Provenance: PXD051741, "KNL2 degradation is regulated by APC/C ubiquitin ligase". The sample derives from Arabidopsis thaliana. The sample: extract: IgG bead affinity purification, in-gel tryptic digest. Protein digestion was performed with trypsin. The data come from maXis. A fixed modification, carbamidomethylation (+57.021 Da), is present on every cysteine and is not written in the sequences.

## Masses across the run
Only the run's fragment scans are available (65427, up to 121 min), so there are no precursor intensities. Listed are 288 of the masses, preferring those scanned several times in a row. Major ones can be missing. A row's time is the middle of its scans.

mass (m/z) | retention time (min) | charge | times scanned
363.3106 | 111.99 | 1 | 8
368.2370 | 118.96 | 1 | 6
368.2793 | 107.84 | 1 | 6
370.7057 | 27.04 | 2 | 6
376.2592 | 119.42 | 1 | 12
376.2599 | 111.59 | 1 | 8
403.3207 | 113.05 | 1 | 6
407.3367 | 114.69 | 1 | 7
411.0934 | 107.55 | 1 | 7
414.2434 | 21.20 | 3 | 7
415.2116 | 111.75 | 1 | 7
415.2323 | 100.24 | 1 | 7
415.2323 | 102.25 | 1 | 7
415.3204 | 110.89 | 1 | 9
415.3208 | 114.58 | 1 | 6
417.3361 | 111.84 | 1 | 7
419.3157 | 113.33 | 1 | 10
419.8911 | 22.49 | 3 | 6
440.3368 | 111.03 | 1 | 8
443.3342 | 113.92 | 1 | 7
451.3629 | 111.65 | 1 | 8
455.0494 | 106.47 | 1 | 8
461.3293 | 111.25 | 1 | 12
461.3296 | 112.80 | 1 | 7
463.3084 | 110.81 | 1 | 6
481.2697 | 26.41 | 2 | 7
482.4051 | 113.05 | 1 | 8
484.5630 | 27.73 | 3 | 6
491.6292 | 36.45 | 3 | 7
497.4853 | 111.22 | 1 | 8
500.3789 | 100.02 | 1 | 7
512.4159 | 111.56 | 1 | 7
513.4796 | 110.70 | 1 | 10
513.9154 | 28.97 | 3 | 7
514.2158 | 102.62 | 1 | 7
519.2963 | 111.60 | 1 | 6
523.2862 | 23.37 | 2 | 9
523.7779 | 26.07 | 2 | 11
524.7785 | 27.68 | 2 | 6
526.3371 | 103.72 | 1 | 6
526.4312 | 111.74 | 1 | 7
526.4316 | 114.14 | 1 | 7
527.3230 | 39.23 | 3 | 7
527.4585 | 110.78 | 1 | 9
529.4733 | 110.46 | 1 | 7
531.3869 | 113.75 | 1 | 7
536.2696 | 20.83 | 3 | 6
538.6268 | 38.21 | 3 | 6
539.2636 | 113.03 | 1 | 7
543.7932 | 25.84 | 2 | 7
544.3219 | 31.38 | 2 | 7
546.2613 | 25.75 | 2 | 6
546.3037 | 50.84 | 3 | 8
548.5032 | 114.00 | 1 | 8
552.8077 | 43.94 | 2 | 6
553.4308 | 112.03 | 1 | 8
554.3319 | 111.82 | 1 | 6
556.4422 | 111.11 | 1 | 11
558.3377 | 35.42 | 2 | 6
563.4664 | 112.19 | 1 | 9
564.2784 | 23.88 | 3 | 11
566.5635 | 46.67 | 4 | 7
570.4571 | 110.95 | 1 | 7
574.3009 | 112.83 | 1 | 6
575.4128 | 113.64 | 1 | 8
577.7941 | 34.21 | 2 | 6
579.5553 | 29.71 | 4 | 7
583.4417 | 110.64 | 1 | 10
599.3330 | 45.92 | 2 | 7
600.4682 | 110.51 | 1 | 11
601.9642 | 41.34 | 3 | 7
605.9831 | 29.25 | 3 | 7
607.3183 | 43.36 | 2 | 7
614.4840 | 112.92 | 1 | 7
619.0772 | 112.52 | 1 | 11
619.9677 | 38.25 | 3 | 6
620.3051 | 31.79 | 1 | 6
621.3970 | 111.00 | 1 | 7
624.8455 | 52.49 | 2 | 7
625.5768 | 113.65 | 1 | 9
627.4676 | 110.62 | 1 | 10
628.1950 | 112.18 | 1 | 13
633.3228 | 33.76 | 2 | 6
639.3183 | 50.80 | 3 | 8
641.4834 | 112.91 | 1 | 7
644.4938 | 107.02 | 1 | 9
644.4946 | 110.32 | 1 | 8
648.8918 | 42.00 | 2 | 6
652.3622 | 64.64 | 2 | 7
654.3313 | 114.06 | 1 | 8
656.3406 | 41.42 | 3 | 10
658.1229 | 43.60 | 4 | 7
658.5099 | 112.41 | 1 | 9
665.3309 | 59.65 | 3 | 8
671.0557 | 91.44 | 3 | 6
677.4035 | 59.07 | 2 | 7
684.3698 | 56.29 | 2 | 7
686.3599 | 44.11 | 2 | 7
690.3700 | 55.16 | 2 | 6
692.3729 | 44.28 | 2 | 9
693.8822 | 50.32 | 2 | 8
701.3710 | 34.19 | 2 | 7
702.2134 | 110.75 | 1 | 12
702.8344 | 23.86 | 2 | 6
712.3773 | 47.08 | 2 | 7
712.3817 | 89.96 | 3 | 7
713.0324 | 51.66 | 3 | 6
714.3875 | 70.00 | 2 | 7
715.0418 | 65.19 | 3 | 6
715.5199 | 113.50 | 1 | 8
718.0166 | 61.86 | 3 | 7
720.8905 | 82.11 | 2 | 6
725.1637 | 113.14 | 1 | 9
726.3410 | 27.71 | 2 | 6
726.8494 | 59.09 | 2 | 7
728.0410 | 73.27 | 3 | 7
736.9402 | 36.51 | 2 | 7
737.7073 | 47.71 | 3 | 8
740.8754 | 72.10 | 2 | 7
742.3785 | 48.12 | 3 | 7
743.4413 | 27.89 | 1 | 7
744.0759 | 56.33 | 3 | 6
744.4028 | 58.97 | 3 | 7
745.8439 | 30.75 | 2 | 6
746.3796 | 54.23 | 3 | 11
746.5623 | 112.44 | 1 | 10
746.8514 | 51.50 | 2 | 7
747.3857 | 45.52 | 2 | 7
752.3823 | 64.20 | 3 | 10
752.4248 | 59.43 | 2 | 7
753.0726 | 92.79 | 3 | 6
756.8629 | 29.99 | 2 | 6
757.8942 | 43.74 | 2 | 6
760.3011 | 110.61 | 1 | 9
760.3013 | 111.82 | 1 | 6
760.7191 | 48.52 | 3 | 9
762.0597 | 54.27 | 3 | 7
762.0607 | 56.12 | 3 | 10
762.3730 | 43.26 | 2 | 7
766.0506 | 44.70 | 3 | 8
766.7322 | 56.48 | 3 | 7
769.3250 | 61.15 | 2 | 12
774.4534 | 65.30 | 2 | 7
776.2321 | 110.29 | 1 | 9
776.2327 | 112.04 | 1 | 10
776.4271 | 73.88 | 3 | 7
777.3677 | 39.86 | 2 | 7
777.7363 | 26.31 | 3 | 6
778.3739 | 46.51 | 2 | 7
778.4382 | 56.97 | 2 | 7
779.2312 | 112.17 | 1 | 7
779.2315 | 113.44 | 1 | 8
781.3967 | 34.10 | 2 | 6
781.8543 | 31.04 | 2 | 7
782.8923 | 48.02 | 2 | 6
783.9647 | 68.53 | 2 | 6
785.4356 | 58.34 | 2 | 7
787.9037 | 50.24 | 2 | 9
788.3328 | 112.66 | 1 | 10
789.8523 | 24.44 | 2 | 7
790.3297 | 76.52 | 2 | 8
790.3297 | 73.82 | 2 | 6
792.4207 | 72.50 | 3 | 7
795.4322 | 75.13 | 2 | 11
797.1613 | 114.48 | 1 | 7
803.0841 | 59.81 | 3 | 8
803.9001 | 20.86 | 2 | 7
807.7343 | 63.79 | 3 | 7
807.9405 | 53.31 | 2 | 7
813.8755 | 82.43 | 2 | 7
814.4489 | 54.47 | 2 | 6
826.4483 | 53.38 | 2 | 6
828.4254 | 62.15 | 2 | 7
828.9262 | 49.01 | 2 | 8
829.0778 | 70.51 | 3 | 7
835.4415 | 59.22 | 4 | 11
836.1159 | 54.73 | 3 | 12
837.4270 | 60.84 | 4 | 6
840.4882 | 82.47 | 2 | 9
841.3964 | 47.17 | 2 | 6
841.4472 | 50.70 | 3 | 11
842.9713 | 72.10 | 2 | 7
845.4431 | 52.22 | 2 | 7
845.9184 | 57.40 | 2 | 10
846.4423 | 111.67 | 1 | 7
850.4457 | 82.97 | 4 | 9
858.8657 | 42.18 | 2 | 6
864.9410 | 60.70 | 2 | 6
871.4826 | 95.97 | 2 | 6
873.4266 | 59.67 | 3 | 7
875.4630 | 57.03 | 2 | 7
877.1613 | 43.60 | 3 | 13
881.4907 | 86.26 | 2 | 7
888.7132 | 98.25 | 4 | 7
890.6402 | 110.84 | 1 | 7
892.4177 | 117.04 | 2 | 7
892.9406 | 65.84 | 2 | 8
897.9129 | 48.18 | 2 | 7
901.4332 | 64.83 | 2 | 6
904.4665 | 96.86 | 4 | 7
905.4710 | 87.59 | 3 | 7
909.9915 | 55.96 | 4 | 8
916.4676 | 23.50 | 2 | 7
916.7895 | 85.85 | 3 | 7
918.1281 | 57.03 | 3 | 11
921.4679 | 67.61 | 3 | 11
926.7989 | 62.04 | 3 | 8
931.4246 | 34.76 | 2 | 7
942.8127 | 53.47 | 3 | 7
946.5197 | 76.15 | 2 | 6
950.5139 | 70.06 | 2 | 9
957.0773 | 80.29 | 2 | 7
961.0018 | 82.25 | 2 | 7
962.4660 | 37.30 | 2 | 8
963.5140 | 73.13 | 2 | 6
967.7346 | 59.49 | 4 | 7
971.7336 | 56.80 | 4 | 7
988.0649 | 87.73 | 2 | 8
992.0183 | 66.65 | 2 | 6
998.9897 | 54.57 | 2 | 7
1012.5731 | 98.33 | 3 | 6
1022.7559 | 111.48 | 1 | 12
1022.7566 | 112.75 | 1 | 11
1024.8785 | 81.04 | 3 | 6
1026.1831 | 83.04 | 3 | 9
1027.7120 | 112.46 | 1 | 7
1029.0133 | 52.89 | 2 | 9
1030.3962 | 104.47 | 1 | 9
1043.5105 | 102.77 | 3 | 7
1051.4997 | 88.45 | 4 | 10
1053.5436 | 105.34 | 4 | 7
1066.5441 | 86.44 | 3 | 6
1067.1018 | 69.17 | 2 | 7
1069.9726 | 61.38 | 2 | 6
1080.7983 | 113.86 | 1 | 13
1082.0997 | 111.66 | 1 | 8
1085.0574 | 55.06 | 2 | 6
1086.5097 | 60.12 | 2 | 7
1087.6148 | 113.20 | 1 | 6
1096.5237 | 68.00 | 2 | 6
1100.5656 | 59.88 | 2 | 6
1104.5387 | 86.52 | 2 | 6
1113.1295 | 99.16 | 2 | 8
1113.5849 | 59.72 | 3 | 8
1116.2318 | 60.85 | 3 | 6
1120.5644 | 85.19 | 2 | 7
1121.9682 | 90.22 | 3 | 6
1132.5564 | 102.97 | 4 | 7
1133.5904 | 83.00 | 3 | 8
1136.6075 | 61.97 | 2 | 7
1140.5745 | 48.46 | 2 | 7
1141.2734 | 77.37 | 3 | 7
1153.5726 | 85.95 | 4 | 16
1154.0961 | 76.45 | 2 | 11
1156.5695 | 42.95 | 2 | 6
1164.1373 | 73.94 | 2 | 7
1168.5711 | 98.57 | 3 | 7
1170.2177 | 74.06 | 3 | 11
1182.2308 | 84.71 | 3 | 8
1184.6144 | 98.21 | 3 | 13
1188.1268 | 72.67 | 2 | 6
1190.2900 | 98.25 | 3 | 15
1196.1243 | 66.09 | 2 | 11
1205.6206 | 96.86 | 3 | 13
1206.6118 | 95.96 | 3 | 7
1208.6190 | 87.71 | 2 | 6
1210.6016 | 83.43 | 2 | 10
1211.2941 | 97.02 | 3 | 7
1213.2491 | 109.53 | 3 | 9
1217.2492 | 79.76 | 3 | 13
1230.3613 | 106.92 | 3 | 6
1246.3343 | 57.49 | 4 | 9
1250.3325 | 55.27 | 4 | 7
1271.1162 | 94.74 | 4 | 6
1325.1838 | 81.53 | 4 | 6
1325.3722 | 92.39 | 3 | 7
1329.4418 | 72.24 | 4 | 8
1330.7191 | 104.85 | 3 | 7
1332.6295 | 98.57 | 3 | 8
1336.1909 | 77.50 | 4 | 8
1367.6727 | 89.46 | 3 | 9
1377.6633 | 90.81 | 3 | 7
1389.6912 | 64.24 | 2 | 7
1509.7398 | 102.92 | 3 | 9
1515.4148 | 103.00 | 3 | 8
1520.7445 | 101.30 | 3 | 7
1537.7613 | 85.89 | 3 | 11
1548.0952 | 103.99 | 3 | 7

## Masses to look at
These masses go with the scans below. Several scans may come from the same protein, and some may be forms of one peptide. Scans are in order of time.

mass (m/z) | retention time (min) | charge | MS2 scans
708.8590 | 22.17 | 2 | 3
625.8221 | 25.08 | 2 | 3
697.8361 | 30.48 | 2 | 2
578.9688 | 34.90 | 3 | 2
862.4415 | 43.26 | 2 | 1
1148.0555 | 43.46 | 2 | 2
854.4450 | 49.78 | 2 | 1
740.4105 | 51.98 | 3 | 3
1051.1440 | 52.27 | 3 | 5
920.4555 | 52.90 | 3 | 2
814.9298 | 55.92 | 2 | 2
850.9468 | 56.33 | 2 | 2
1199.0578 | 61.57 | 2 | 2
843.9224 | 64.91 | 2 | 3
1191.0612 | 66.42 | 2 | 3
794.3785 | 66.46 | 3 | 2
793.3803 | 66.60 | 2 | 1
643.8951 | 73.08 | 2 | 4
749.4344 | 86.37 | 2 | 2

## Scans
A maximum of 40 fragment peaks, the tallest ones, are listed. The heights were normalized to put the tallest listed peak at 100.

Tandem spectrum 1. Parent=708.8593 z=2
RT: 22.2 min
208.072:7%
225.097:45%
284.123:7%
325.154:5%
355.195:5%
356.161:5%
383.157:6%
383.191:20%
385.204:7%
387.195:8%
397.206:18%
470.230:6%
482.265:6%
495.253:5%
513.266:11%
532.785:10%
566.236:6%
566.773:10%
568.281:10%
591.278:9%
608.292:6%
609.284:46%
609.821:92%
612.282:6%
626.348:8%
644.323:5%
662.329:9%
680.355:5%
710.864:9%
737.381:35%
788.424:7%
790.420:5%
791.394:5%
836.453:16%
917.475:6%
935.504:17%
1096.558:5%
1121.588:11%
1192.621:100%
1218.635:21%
Match: SHPSSLQIYQEK
Est. probability: 0.60
Other contenders: none
Fragment matches: b(2) = 225.097, y(3)-17 = 387.195, internal-PSSLQ = 513.266, b(6)-18 = 591.278, internal-PSSLQI = 626.348, y(5) = 680.355, y(6)-18 = 790.420, y(6)-17 = 791.394, y(10) = 1192.621

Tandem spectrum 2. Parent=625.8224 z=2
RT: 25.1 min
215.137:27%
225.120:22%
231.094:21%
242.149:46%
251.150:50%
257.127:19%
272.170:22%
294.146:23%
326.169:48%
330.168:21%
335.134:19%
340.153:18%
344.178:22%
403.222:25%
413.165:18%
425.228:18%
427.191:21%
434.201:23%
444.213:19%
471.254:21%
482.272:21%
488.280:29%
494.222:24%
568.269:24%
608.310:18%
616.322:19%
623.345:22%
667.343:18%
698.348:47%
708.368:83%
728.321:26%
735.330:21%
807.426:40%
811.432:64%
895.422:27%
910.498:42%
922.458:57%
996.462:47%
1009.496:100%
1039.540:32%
Match: LQSDVGYNVQK
Est. probability: 0.99
Other contenders: none
Fragment matches: b(2)-17 = 225.120, b(2) = 242.149, internal-GYN = 335.134, internal-VGYN = 434.201, b(4) = 444.213, y(4)-17 = 471.254, y(4) = 488.280, y(6) = 708.368, y(7) = 807.426, y(8) = 922.458, y(9) = 1009.496

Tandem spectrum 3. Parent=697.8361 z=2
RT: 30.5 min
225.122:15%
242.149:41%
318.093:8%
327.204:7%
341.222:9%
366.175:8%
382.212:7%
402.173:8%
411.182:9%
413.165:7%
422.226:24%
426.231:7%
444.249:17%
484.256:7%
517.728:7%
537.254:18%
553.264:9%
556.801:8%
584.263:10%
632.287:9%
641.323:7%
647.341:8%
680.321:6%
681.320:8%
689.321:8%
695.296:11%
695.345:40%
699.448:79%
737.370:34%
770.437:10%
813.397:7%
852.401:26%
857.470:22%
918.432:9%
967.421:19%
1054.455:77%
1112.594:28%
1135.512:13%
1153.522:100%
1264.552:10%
Match: LQVSDDSLDSSTK
Est. probability: 0.99
Other contenders: none
Fragment matches: b(2)-17 = 225.122, b(2) = 242.149, internal-SDD = 318.093, b(3) = 341.222, y(4) = 422.226, y(5) = 537.254, y(12)-18^2 = 632.287, parent-17^2 = 689.321, y(7) = 737.370, y(8) = 852.401, y(9) = 967.421, y(10) = 1054.455, y(11)-18 = 1135.512, y(11) = 1153.522, y(12)-17 = 1264.552

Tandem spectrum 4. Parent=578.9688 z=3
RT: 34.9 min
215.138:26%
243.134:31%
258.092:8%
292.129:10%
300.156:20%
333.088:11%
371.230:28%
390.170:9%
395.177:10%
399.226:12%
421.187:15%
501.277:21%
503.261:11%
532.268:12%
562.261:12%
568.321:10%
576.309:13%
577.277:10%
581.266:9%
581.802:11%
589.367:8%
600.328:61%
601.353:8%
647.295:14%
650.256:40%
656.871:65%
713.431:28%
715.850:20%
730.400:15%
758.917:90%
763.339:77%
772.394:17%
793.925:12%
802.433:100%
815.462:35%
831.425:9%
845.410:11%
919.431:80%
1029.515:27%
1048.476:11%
Match: MSGFLSENRPVQTLR
Est. probability: 0.90
Other contenders: none
Fragment matches: internal-TL = 215.138, b(3)-18 = 258.092, internal-SGF = 292.129, y(10)^2 = 600.328, y(11)^2 = 656.871, y(6) = 713.431, y(12)^2 = 730.400, y(13)^2 = 758.917, y(14)-17^2 = 793.925, y(14)^2 = 802.433

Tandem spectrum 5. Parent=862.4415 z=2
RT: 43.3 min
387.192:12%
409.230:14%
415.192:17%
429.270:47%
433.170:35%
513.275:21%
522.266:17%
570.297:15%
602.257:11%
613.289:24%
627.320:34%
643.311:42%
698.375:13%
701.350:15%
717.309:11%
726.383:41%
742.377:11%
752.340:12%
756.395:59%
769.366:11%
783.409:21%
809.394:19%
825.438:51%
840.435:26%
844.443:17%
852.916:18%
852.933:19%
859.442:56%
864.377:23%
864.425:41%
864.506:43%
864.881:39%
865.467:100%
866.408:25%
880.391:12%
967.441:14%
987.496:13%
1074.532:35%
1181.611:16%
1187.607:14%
Match: SADLGVENIVIGM[Oxidation]PHR
Est. probability: 0.90
Other contenders: none
Fragment matches: b(4) = 387.192, y(3) = 409.230, y(5) = 613.289, y(14)^2 = 783.409, y(7) = 825.438, y(10) = 1181.611

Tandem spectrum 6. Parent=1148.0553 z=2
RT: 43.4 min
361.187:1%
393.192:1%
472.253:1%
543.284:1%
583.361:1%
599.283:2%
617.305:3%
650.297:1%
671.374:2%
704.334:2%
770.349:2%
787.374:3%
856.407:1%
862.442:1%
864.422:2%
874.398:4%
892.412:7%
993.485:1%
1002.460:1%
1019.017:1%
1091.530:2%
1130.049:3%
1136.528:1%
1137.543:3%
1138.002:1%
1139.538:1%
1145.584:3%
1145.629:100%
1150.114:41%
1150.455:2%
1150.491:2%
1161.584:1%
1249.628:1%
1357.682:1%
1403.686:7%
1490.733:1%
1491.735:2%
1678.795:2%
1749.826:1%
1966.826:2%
Match: NFVGQASTSPGISGQTIQESMR
Est. probability: 0.99
Other contenders: none
Fragment matches: b(3) = 361.187, y(3) = 393.192, b(6)-18 = 599.283, b(6) = 617.305, y(5) = 650.297, b(7) = 704.334, b(8)-18 = 787.374, y(7) = 864.422, b(9)-18 = 874.398, b(9) = 892.412, y(10) = 1136.528, parent-17^2 = 1139.538, y(11) = 1249.628, y(13) = 1403.686, y(14) = 1490.733, y(16) = 1678.795, y(17) = 1749.826

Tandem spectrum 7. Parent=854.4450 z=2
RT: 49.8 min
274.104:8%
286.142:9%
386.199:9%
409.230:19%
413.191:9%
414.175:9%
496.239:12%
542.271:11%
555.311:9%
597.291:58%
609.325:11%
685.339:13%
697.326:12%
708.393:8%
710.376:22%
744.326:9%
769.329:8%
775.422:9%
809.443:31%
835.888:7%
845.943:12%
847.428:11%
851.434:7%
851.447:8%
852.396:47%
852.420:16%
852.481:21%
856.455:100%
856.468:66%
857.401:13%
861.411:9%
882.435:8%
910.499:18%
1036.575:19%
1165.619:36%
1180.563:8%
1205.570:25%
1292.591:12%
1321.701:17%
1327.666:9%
Relative to scan 5, this peptide measures about 15.99 Da lighter. The peaks in common include that scan's y(3). Shifted by that mass: that scan's y(5) to 597.291, y(7) to 809.443, y(10) to 1165.619.
Match: SADLGVENIVIGMPHR
Est. probability: 0.99
Other contenders: none
Fragment matches: b(3) = 274.104, y(3) = 409.230, y(5) = 597.291, y(6) = 710.376, b(8)-17 = 769.329, y(7) = 809.443, y(9) = 1036.575, y(10) = 1165.619, y(12) = 1321.701

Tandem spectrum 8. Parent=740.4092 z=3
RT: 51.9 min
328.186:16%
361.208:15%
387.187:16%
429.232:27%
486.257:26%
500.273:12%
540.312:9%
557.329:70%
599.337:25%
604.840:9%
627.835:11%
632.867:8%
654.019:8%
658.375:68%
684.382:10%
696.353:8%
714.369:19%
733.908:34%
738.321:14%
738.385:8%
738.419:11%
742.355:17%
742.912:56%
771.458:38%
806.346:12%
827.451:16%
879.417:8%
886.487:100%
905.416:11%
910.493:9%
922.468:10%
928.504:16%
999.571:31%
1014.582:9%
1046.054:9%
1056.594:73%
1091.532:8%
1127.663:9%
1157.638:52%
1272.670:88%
Match: KYQFFLQHLDTIGVATLPK
Est. probability: 0.90
Other contenders: none
Fragment matches: y(12)^2 = 632.867, b(5)-18 = 696.353, b(5) = 714.369, b(6) = 827.451, y(10) = 1014.582, y(18)^2 = 1046.054, y(11) = 1127.663

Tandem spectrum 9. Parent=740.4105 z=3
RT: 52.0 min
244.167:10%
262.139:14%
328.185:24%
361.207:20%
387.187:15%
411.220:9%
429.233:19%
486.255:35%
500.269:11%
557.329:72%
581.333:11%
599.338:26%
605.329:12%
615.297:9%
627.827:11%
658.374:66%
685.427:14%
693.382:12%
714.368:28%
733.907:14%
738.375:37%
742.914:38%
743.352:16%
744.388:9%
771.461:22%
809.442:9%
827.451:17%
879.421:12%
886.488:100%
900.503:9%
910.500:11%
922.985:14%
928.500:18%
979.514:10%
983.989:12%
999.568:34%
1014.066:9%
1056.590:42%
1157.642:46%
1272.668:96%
Match: KYQFFLQHLDTIGVATLPK
Est. probability: 0.90
Other contenders: none
Fragment matches: y(2) = 244.167, y(7) = 685.427, b(5) = 714.368, b(6)-18 = 809.442, b(6) = 827.451, y(16)^2 = 900.503, b(16)-18^2 = 922.985

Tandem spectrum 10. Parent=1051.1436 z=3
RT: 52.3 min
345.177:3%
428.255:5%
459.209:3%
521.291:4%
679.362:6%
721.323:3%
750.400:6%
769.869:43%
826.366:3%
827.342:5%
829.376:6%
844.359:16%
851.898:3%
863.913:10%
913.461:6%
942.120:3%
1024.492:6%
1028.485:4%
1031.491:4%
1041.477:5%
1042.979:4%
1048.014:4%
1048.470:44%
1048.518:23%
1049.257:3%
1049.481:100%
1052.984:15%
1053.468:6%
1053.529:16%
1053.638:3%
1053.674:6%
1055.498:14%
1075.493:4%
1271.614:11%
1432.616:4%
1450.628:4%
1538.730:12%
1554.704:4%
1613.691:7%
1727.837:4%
Match: EVTEAANEPFSSSTYPQDGLDYAGTSSISK
Est. probability: 0.90
Other contenders: none
Fragment matches: b(4) = 459.209, y(5) = 521.291, y(7) = 679.362, y(8) = 750.400, y(15)^2 = 769.869, b(8)-17 = 827.342, b(8) = 844.359, y(9) = 913.461, y(10) = 1028.485, b(14)-18 = 1432.616, b(14) = 1450.628, y(15) = 1538.730, b(15) = 1613.691

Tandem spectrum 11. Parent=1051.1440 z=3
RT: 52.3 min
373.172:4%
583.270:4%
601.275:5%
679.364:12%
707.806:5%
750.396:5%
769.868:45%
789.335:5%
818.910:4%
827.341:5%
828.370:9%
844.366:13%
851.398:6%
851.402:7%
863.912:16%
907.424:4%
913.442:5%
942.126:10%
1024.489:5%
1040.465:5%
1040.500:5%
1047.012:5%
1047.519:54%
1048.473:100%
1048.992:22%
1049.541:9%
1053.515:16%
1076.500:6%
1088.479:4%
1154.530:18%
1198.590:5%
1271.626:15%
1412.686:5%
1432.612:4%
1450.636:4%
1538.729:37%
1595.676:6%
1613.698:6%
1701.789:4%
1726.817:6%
Same precursor as scan 10 and at about the same time. The peaks in common include scan 10's b(8), b(14), b(15), y(7), y(8), y(15) and y(15)^2.
Match: EVTEAANEPFSSSTYPQDGLDYAGTSSISK
Est. probability: 0.90
Other contenders: none
Fragment matches: internal-TEAA = 373.172, b(6)-18 = 583.270, b(6) = 601.275, y(7) = 679.364, y(8) = 750.396, y(15)^2 = 769.868, b(8)-17 = 827.341, b(8) = 844.366, y(16)^2 = 851.402, b(10) = 1088.479, y(22)^2 = 1154.530, y(12) = 1198.590, b(14)-18 = 1432.612, b(14) = 1450.636, y(15) = 1538.729, b(15)-18 = 1595.676, b(15) = 1613.698, y(16) = 1701.789

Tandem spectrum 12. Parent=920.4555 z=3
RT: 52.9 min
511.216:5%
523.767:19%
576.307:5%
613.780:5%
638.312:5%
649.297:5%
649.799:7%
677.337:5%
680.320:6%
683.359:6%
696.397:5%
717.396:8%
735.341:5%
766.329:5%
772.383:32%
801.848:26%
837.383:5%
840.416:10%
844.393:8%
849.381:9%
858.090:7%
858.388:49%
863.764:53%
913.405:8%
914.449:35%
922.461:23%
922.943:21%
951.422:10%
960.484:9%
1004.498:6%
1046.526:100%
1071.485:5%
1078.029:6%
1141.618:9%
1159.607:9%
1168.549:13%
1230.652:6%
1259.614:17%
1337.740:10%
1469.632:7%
Match: QIFSEFSGGTRPVDEVGLYTGTGDVK
Est. probability: 0.60
Other contenders: none
Fragment matches: y(6) = 576.307, y(7) = 677.337, b(6)-17 = 735.341, y(8) = 840.416, parent-18^3 = 914.449, b(18)^2 = 960.484, y(20)^2 = 1004.498, y(21)^2 = 1078.029, y(24)^2 = 1259.614

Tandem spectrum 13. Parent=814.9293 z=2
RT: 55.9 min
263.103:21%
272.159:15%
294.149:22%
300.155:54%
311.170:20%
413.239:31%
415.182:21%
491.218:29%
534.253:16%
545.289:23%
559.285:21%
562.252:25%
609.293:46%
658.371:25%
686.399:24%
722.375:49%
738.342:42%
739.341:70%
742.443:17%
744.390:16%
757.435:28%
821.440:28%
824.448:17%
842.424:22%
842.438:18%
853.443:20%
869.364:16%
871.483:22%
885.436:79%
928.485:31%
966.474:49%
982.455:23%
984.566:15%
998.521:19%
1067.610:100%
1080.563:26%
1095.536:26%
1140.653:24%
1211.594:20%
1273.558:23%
Match: FDLDAPVEGTVLQPK
Est. probability: 0.90
Other contenders: none
Fragment matches: b(2) = 263.103, b(4) = 491.218, a(5) = 534.253, b(5) = 562.252, y(7) = 742.443, y(8) = 871.483, y(10) = 1067.610

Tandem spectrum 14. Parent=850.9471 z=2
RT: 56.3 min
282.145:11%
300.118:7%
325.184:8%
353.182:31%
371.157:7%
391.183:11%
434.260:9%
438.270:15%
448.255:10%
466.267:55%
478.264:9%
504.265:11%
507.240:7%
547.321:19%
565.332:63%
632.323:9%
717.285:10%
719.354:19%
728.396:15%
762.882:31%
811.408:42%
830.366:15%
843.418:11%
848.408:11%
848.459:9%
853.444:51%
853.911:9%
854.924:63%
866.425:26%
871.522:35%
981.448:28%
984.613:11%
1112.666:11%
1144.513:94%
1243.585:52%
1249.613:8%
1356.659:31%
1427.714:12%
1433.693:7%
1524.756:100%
Match: SPDASMQLPQIVSSLK
Est. probability: 0.90
Other contenders: none
Fragment matches: b(3) = 300.118, b(4) = 371.157, y(4) = 434.260, b(7) = 717.285, b(8) = 830.366, y(8) = 871.522, y(9) = 984.613, y(10) = 1112.666, b(12)-18 = 1249.613

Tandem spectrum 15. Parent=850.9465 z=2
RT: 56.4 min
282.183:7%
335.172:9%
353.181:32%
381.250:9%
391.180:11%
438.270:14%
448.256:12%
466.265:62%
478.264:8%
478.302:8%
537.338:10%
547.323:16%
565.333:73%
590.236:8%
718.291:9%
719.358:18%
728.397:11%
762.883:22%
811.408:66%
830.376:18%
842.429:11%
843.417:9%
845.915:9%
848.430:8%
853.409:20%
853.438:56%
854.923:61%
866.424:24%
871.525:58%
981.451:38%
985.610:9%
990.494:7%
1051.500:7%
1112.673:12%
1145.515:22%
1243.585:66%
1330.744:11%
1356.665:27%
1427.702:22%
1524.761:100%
The same precursor as scan 14 and at about the same time. Recurring here: that scan's b(8), y(8) and y(10).
Match: SPDASMQLPQIVSSLK
Est. probability: 0.60
Other contenders: none
Fragment matches: b(8) = 830.376, parent-17^2 = 842.429, y(8) = 871.525, y(10) = 1112.673, y(12) = 1330.744

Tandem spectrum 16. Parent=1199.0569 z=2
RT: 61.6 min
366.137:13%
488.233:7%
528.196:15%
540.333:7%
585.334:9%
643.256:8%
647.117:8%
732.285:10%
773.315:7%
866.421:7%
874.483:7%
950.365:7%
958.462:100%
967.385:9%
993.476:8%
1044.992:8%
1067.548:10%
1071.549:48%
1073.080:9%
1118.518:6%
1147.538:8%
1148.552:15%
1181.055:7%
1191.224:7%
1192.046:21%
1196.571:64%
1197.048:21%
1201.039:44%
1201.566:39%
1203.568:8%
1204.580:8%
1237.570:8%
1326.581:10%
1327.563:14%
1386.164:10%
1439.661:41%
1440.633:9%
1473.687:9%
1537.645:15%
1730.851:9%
Match: FLQM[Oxidation]SDDNPYVIPEMDPTLR
Est. probability: 0.60
Other contenders: none
Fragment matches: b(8)-17 = 950.365, y(8) = 958.462, b(8) = 967.385, y(9) = 1071.549, b(11) = 1326.581, b(12) = 1439.661

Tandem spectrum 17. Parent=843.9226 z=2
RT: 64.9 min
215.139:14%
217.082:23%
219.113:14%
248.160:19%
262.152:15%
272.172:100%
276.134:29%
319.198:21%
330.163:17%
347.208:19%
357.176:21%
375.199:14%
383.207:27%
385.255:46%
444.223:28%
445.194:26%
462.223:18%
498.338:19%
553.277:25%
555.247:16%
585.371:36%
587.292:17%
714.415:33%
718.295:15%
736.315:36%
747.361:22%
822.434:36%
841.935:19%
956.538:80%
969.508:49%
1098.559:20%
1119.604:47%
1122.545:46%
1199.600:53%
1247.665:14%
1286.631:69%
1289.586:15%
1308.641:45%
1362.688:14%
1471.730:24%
Match: LTWSTQ[Deamidated]FENFLATK
Est. probability: 0.99
Other contenders: none
Fragment matches: b(2) = 215.139, y(2) = 248.160, y(3) = 319.198, b(3)-18 = 383.207, y(7) = 822.434, y(8) = 969.508, y(9) = 1098.559, y(10) = 1199.600, y(11) = 1286.631

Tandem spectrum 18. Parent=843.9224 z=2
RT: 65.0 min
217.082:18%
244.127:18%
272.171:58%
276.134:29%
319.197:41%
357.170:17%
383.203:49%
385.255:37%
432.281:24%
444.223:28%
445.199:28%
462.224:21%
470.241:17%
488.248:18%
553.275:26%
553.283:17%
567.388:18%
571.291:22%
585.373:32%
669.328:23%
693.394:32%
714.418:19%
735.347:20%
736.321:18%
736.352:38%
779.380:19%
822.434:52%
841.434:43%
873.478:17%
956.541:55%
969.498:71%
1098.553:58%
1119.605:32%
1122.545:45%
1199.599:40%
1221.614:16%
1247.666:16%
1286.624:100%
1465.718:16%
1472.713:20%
The same precursor as scan 17 and at about the same time. Shared peaks include scan 17's y(3), y(7), y(8), y(9), y(10) and y(11).
Match: LTWSTQ[Deamidated]FENFLATK
Est. probability: 0.99
Other contenders: none
Fragment matches: y(3) = 319.197, b(3)-18 = 383.203, y(4) = 432.281, b(4)-18 = 470.241, b(4) = 488.248, b(5)-18 = 571.291, y(6) = 693.394, y(7) = 822.434, y(8) = 969.498, y(9) = 1098.553, y(10) = 1199.599, y(11) = 1286.624, y(12) = 1472.713

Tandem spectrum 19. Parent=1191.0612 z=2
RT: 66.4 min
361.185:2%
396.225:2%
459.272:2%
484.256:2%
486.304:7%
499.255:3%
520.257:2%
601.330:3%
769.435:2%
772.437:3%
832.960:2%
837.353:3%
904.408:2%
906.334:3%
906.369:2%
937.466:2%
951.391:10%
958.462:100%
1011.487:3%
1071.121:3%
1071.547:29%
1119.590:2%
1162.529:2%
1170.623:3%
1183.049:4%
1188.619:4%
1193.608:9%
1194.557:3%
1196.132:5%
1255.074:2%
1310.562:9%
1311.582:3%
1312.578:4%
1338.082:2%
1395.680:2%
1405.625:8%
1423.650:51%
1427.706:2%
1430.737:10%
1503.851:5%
Match: FLQMSDDNPYVIPEMDPTLR
Est. probability: 0.90
Other contenders: none
Fragment matches: y(4) = 486.304, b(4) = 520.257, y(5) = 601.330, b(7) = 837.353, b(8) = 951.391, y(8) = 958.462, y(9) = 1071.547, y(10) = 1170.623, b(11) = 1310.562, b(12)-18 = 1405.625, b(12) = 1423.650, y(12) = 1430.737

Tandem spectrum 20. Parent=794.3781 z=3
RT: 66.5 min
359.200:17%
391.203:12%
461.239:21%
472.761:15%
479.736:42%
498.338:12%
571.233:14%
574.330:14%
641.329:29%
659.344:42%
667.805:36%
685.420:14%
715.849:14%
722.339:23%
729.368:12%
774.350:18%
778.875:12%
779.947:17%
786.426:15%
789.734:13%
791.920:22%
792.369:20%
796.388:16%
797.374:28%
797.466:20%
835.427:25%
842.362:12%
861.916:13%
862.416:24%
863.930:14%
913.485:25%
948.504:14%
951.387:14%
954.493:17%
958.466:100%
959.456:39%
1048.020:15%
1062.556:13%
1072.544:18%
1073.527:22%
Match: FLQMSDDNPYVIPEMDPTLR
Est. probability: 0.60
Other contenders: none
Fragment matches: y(8)^2 = 479.736, b(8) = 951.387, y(8) = 958.466

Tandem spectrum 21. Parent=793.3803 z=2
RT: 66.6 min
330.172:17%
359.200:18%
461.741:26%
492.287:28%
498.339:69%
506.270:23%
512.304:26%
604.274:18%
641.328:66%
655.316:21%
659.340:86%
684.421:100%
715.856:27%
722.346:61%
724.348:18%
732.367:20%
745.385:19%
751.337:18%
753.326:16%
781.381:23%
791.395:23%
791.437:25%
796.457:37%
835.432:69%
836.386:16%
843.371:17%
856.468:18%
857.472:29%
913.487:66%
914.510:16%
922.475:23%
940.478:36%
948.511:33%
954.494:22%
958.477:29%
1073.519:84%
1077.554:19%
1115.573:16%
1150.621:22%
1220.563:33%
Match: FTMEELISEFPSR
Est. probability: 0.99
Other contenders: none
Fragment matches: y(3) = 359.200, y(4) = 506.270, y(6) = 722.346, b(6) = 751.337, y(7) = 835.432, y(8) = 948.511, y(9) = 1077.554

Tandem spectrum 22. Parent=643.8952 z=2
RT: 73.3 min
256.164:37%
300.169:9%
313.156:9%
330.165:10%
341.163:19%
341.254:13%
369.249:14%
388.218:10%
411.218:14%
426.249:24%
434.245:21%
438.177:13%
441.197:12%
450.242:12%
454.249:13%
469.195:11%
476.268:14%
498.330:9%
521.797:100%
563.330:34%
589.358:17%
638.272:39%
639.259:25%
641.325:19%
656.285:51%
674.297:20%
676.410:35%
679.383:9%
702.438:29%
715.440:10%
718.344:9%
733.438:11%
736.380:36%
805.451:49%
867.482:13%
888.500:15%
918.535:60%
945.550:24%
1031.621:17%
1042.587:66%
Match: ALALLEILQFR
Est. probability: 0.99
Other contenders: none
Fragment matches: b(3) = 256.164, a(4) = 341.254, b(4) = 369.249, y(3) = 450.242, y(4) = 563.330, y(5) = 676.410, y(6) = 805.451, y(7) = 918.535, y(8) = 1031.621
Further peaks fit a co-eluting peptide: QEDLTSPLPGWIIESLK, 3+, precursor 642.68. Ions: y(4) = 476.268, b(6) = 674.297, y(6) = 702.438, y(9) = 1042.587

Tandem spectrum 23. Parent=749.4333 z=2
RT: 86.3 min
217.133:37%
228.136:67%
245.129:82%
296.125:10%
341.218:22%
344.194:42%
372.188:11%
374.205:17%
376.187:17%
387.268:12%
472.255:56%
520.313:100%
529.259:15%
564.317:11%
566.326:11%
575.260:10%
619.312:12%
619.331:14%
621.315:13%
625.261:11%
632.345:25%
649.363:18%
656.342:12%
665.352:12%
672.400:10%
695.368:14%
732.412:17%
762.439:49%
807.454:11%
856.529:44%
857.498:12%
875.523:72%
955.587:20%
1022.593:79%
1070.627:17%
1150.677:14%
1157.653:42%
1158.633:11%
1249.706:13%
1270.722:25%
Match: LNISDVIADILVGR
Est. probability: 0.90
Other contenders: none
Fragment matches: b(2) = 228.136, b(3) = 341.218, y(6) = 672.400, y(8) = 856.529, y(9) = 955.587, y(10) = 1070.627, y(11) = 1157.653, b(12)-17 = 1249.706, y(12) = 1270.722

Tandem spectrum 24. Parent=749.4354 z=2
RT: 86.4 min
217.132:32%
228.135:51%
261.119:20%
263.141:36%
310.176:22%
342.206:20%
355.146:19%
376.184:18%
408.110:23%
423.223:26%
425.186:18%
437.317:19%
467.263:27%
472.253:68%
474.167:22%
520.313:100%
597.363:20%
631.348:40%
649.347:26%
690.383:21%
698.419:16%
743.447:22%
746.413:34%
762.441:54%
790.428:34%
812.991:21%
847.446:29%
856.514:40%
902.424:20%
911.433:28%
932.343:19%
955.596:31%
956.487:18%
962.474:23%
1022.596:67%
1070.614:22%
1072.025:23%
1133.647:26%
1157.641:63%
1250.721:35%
Same precursor as scan 23 and at about the same time. The peaks in common include that scan's b(2), y(8), y(9), y(10) and y(11).
Match: LNISDVIADILVGR
Est. probability: 0.90
Other contenders: none
Fragment matches: b(2) = 228.135, y(7) = 743.447, y(8) = 856.514, y(9) = 955.596, y(10) = 1070.614, y(11) = 1157.641

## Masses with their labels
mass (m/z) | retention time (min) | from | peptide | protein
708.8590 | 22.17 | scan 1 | SHPSSLQIYQEK (uncertain) | 2-oxoglutarate dehydrogenase, mitochondrial (A0A7G2FPY4), if the peptide is right
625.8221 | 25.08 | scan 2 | LQSDVGYNVQK | NUP205
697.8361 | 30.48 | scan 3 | LQVSDDSLDSSTK | NUP205
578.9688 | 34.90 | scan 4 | MSGFLSENRPVQTLR | 2-oxoglutarate dehydrogenase, mitochondrial (A0A7G2FPY4)
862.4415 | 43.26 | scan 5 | SADLGVENIVIGM[Oxidation]PHR | 2-oxoglutarate dehydrogenase, mitochondrial (A0A7G2FPY4)
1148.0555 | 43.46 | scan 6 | NFVGQASTSPGISGQTIQESMR | 2-oxoglutarate dehydrogenase, mitochondrial (A0A7G2FPY4)
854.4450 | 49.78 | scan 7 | SADLGVENIVIGMPHR | 2-oxoglutarate dehydrogenase, mitochondrial (A0A7G2FPY4)
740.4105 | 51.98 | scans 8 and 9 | KYQFFLQHLDTIGVATLPK | NUP205
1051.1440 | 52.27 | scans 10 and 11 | EVTEAANEPFSSSTYPQDGLDYAGTSSISK | NUP205
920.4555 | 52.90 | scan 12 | QIFSEFSGGTRPVDEVGLYTGTGDVK (uncertain) | 2-oxoglutarate dehydrogenase, mitochondrial (A0A7G2FPY4), if the peptide is right
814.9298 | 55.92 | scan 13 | FDLDAPVEGTVLQPK | NUP205
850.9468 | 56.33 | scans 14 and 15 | SPDASMQLPQIVSSLK | NUP205
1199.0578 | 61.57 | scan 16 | FLQM[Oxidation]SDDNPYVIPEMDPTLR (uncertain) | 2-oxoglutarate dehydrogenase, mitochondrial (A0A7G2FPY4), if the peptide is right
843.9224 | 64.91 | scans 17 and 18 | LTWSTQ[Deamidated]FENFLATK | 2-oxoglutarate dehydrogenase, mitochondrial (A0A7G2FPY4)
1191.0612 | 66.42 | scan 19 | FLQMSDDNPYVIPEMDPTLR | 2-oxoglutarate dehydrogenase, mitochondrial (A0A7G2FPY4)
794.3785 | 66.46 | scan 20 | FLQMSDDNPYVIPEMDPTLR (uncertain) | 2-oxoglutarate dehydrogenase, mitochondrial (A0A7G2FPY4), if the peptide is right
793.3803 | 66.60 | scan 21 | FTMEELISEFPSR | NIA1
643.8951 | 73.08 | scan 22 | ALALLEILQFR | NUP205
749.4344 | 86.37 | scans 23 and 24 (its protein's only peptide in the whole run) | LNISDVIADILVGR | SAC3B (rests on one peptide)

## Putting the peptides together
- Scans 2, 3, 8, 9, 10, 11, 13, 14 and 22: 7 peptides of Nuclear pore complex protein NUP205 (NUP205, F4KBW6). These scans cover residues 918-932, 986-1004, 1055-1084, 1087-1113, 1507-1517 and 1654-1666 of its 1838 residues. Scan 15 may belong here too.
- Scans 4, 5, 6, 7, 17, 18 and 19: 5 peptides of 2-oxoglutarate dehydrogenase, mitochondrial (AT9943_LOCUS23167, A0A7G2FPY4). These scans cover residues 102-123, 178-192, 246-259, 285-300 and 787-806 of its 1497 residues. Scans 1, 12, 16 and 20 may belong here too.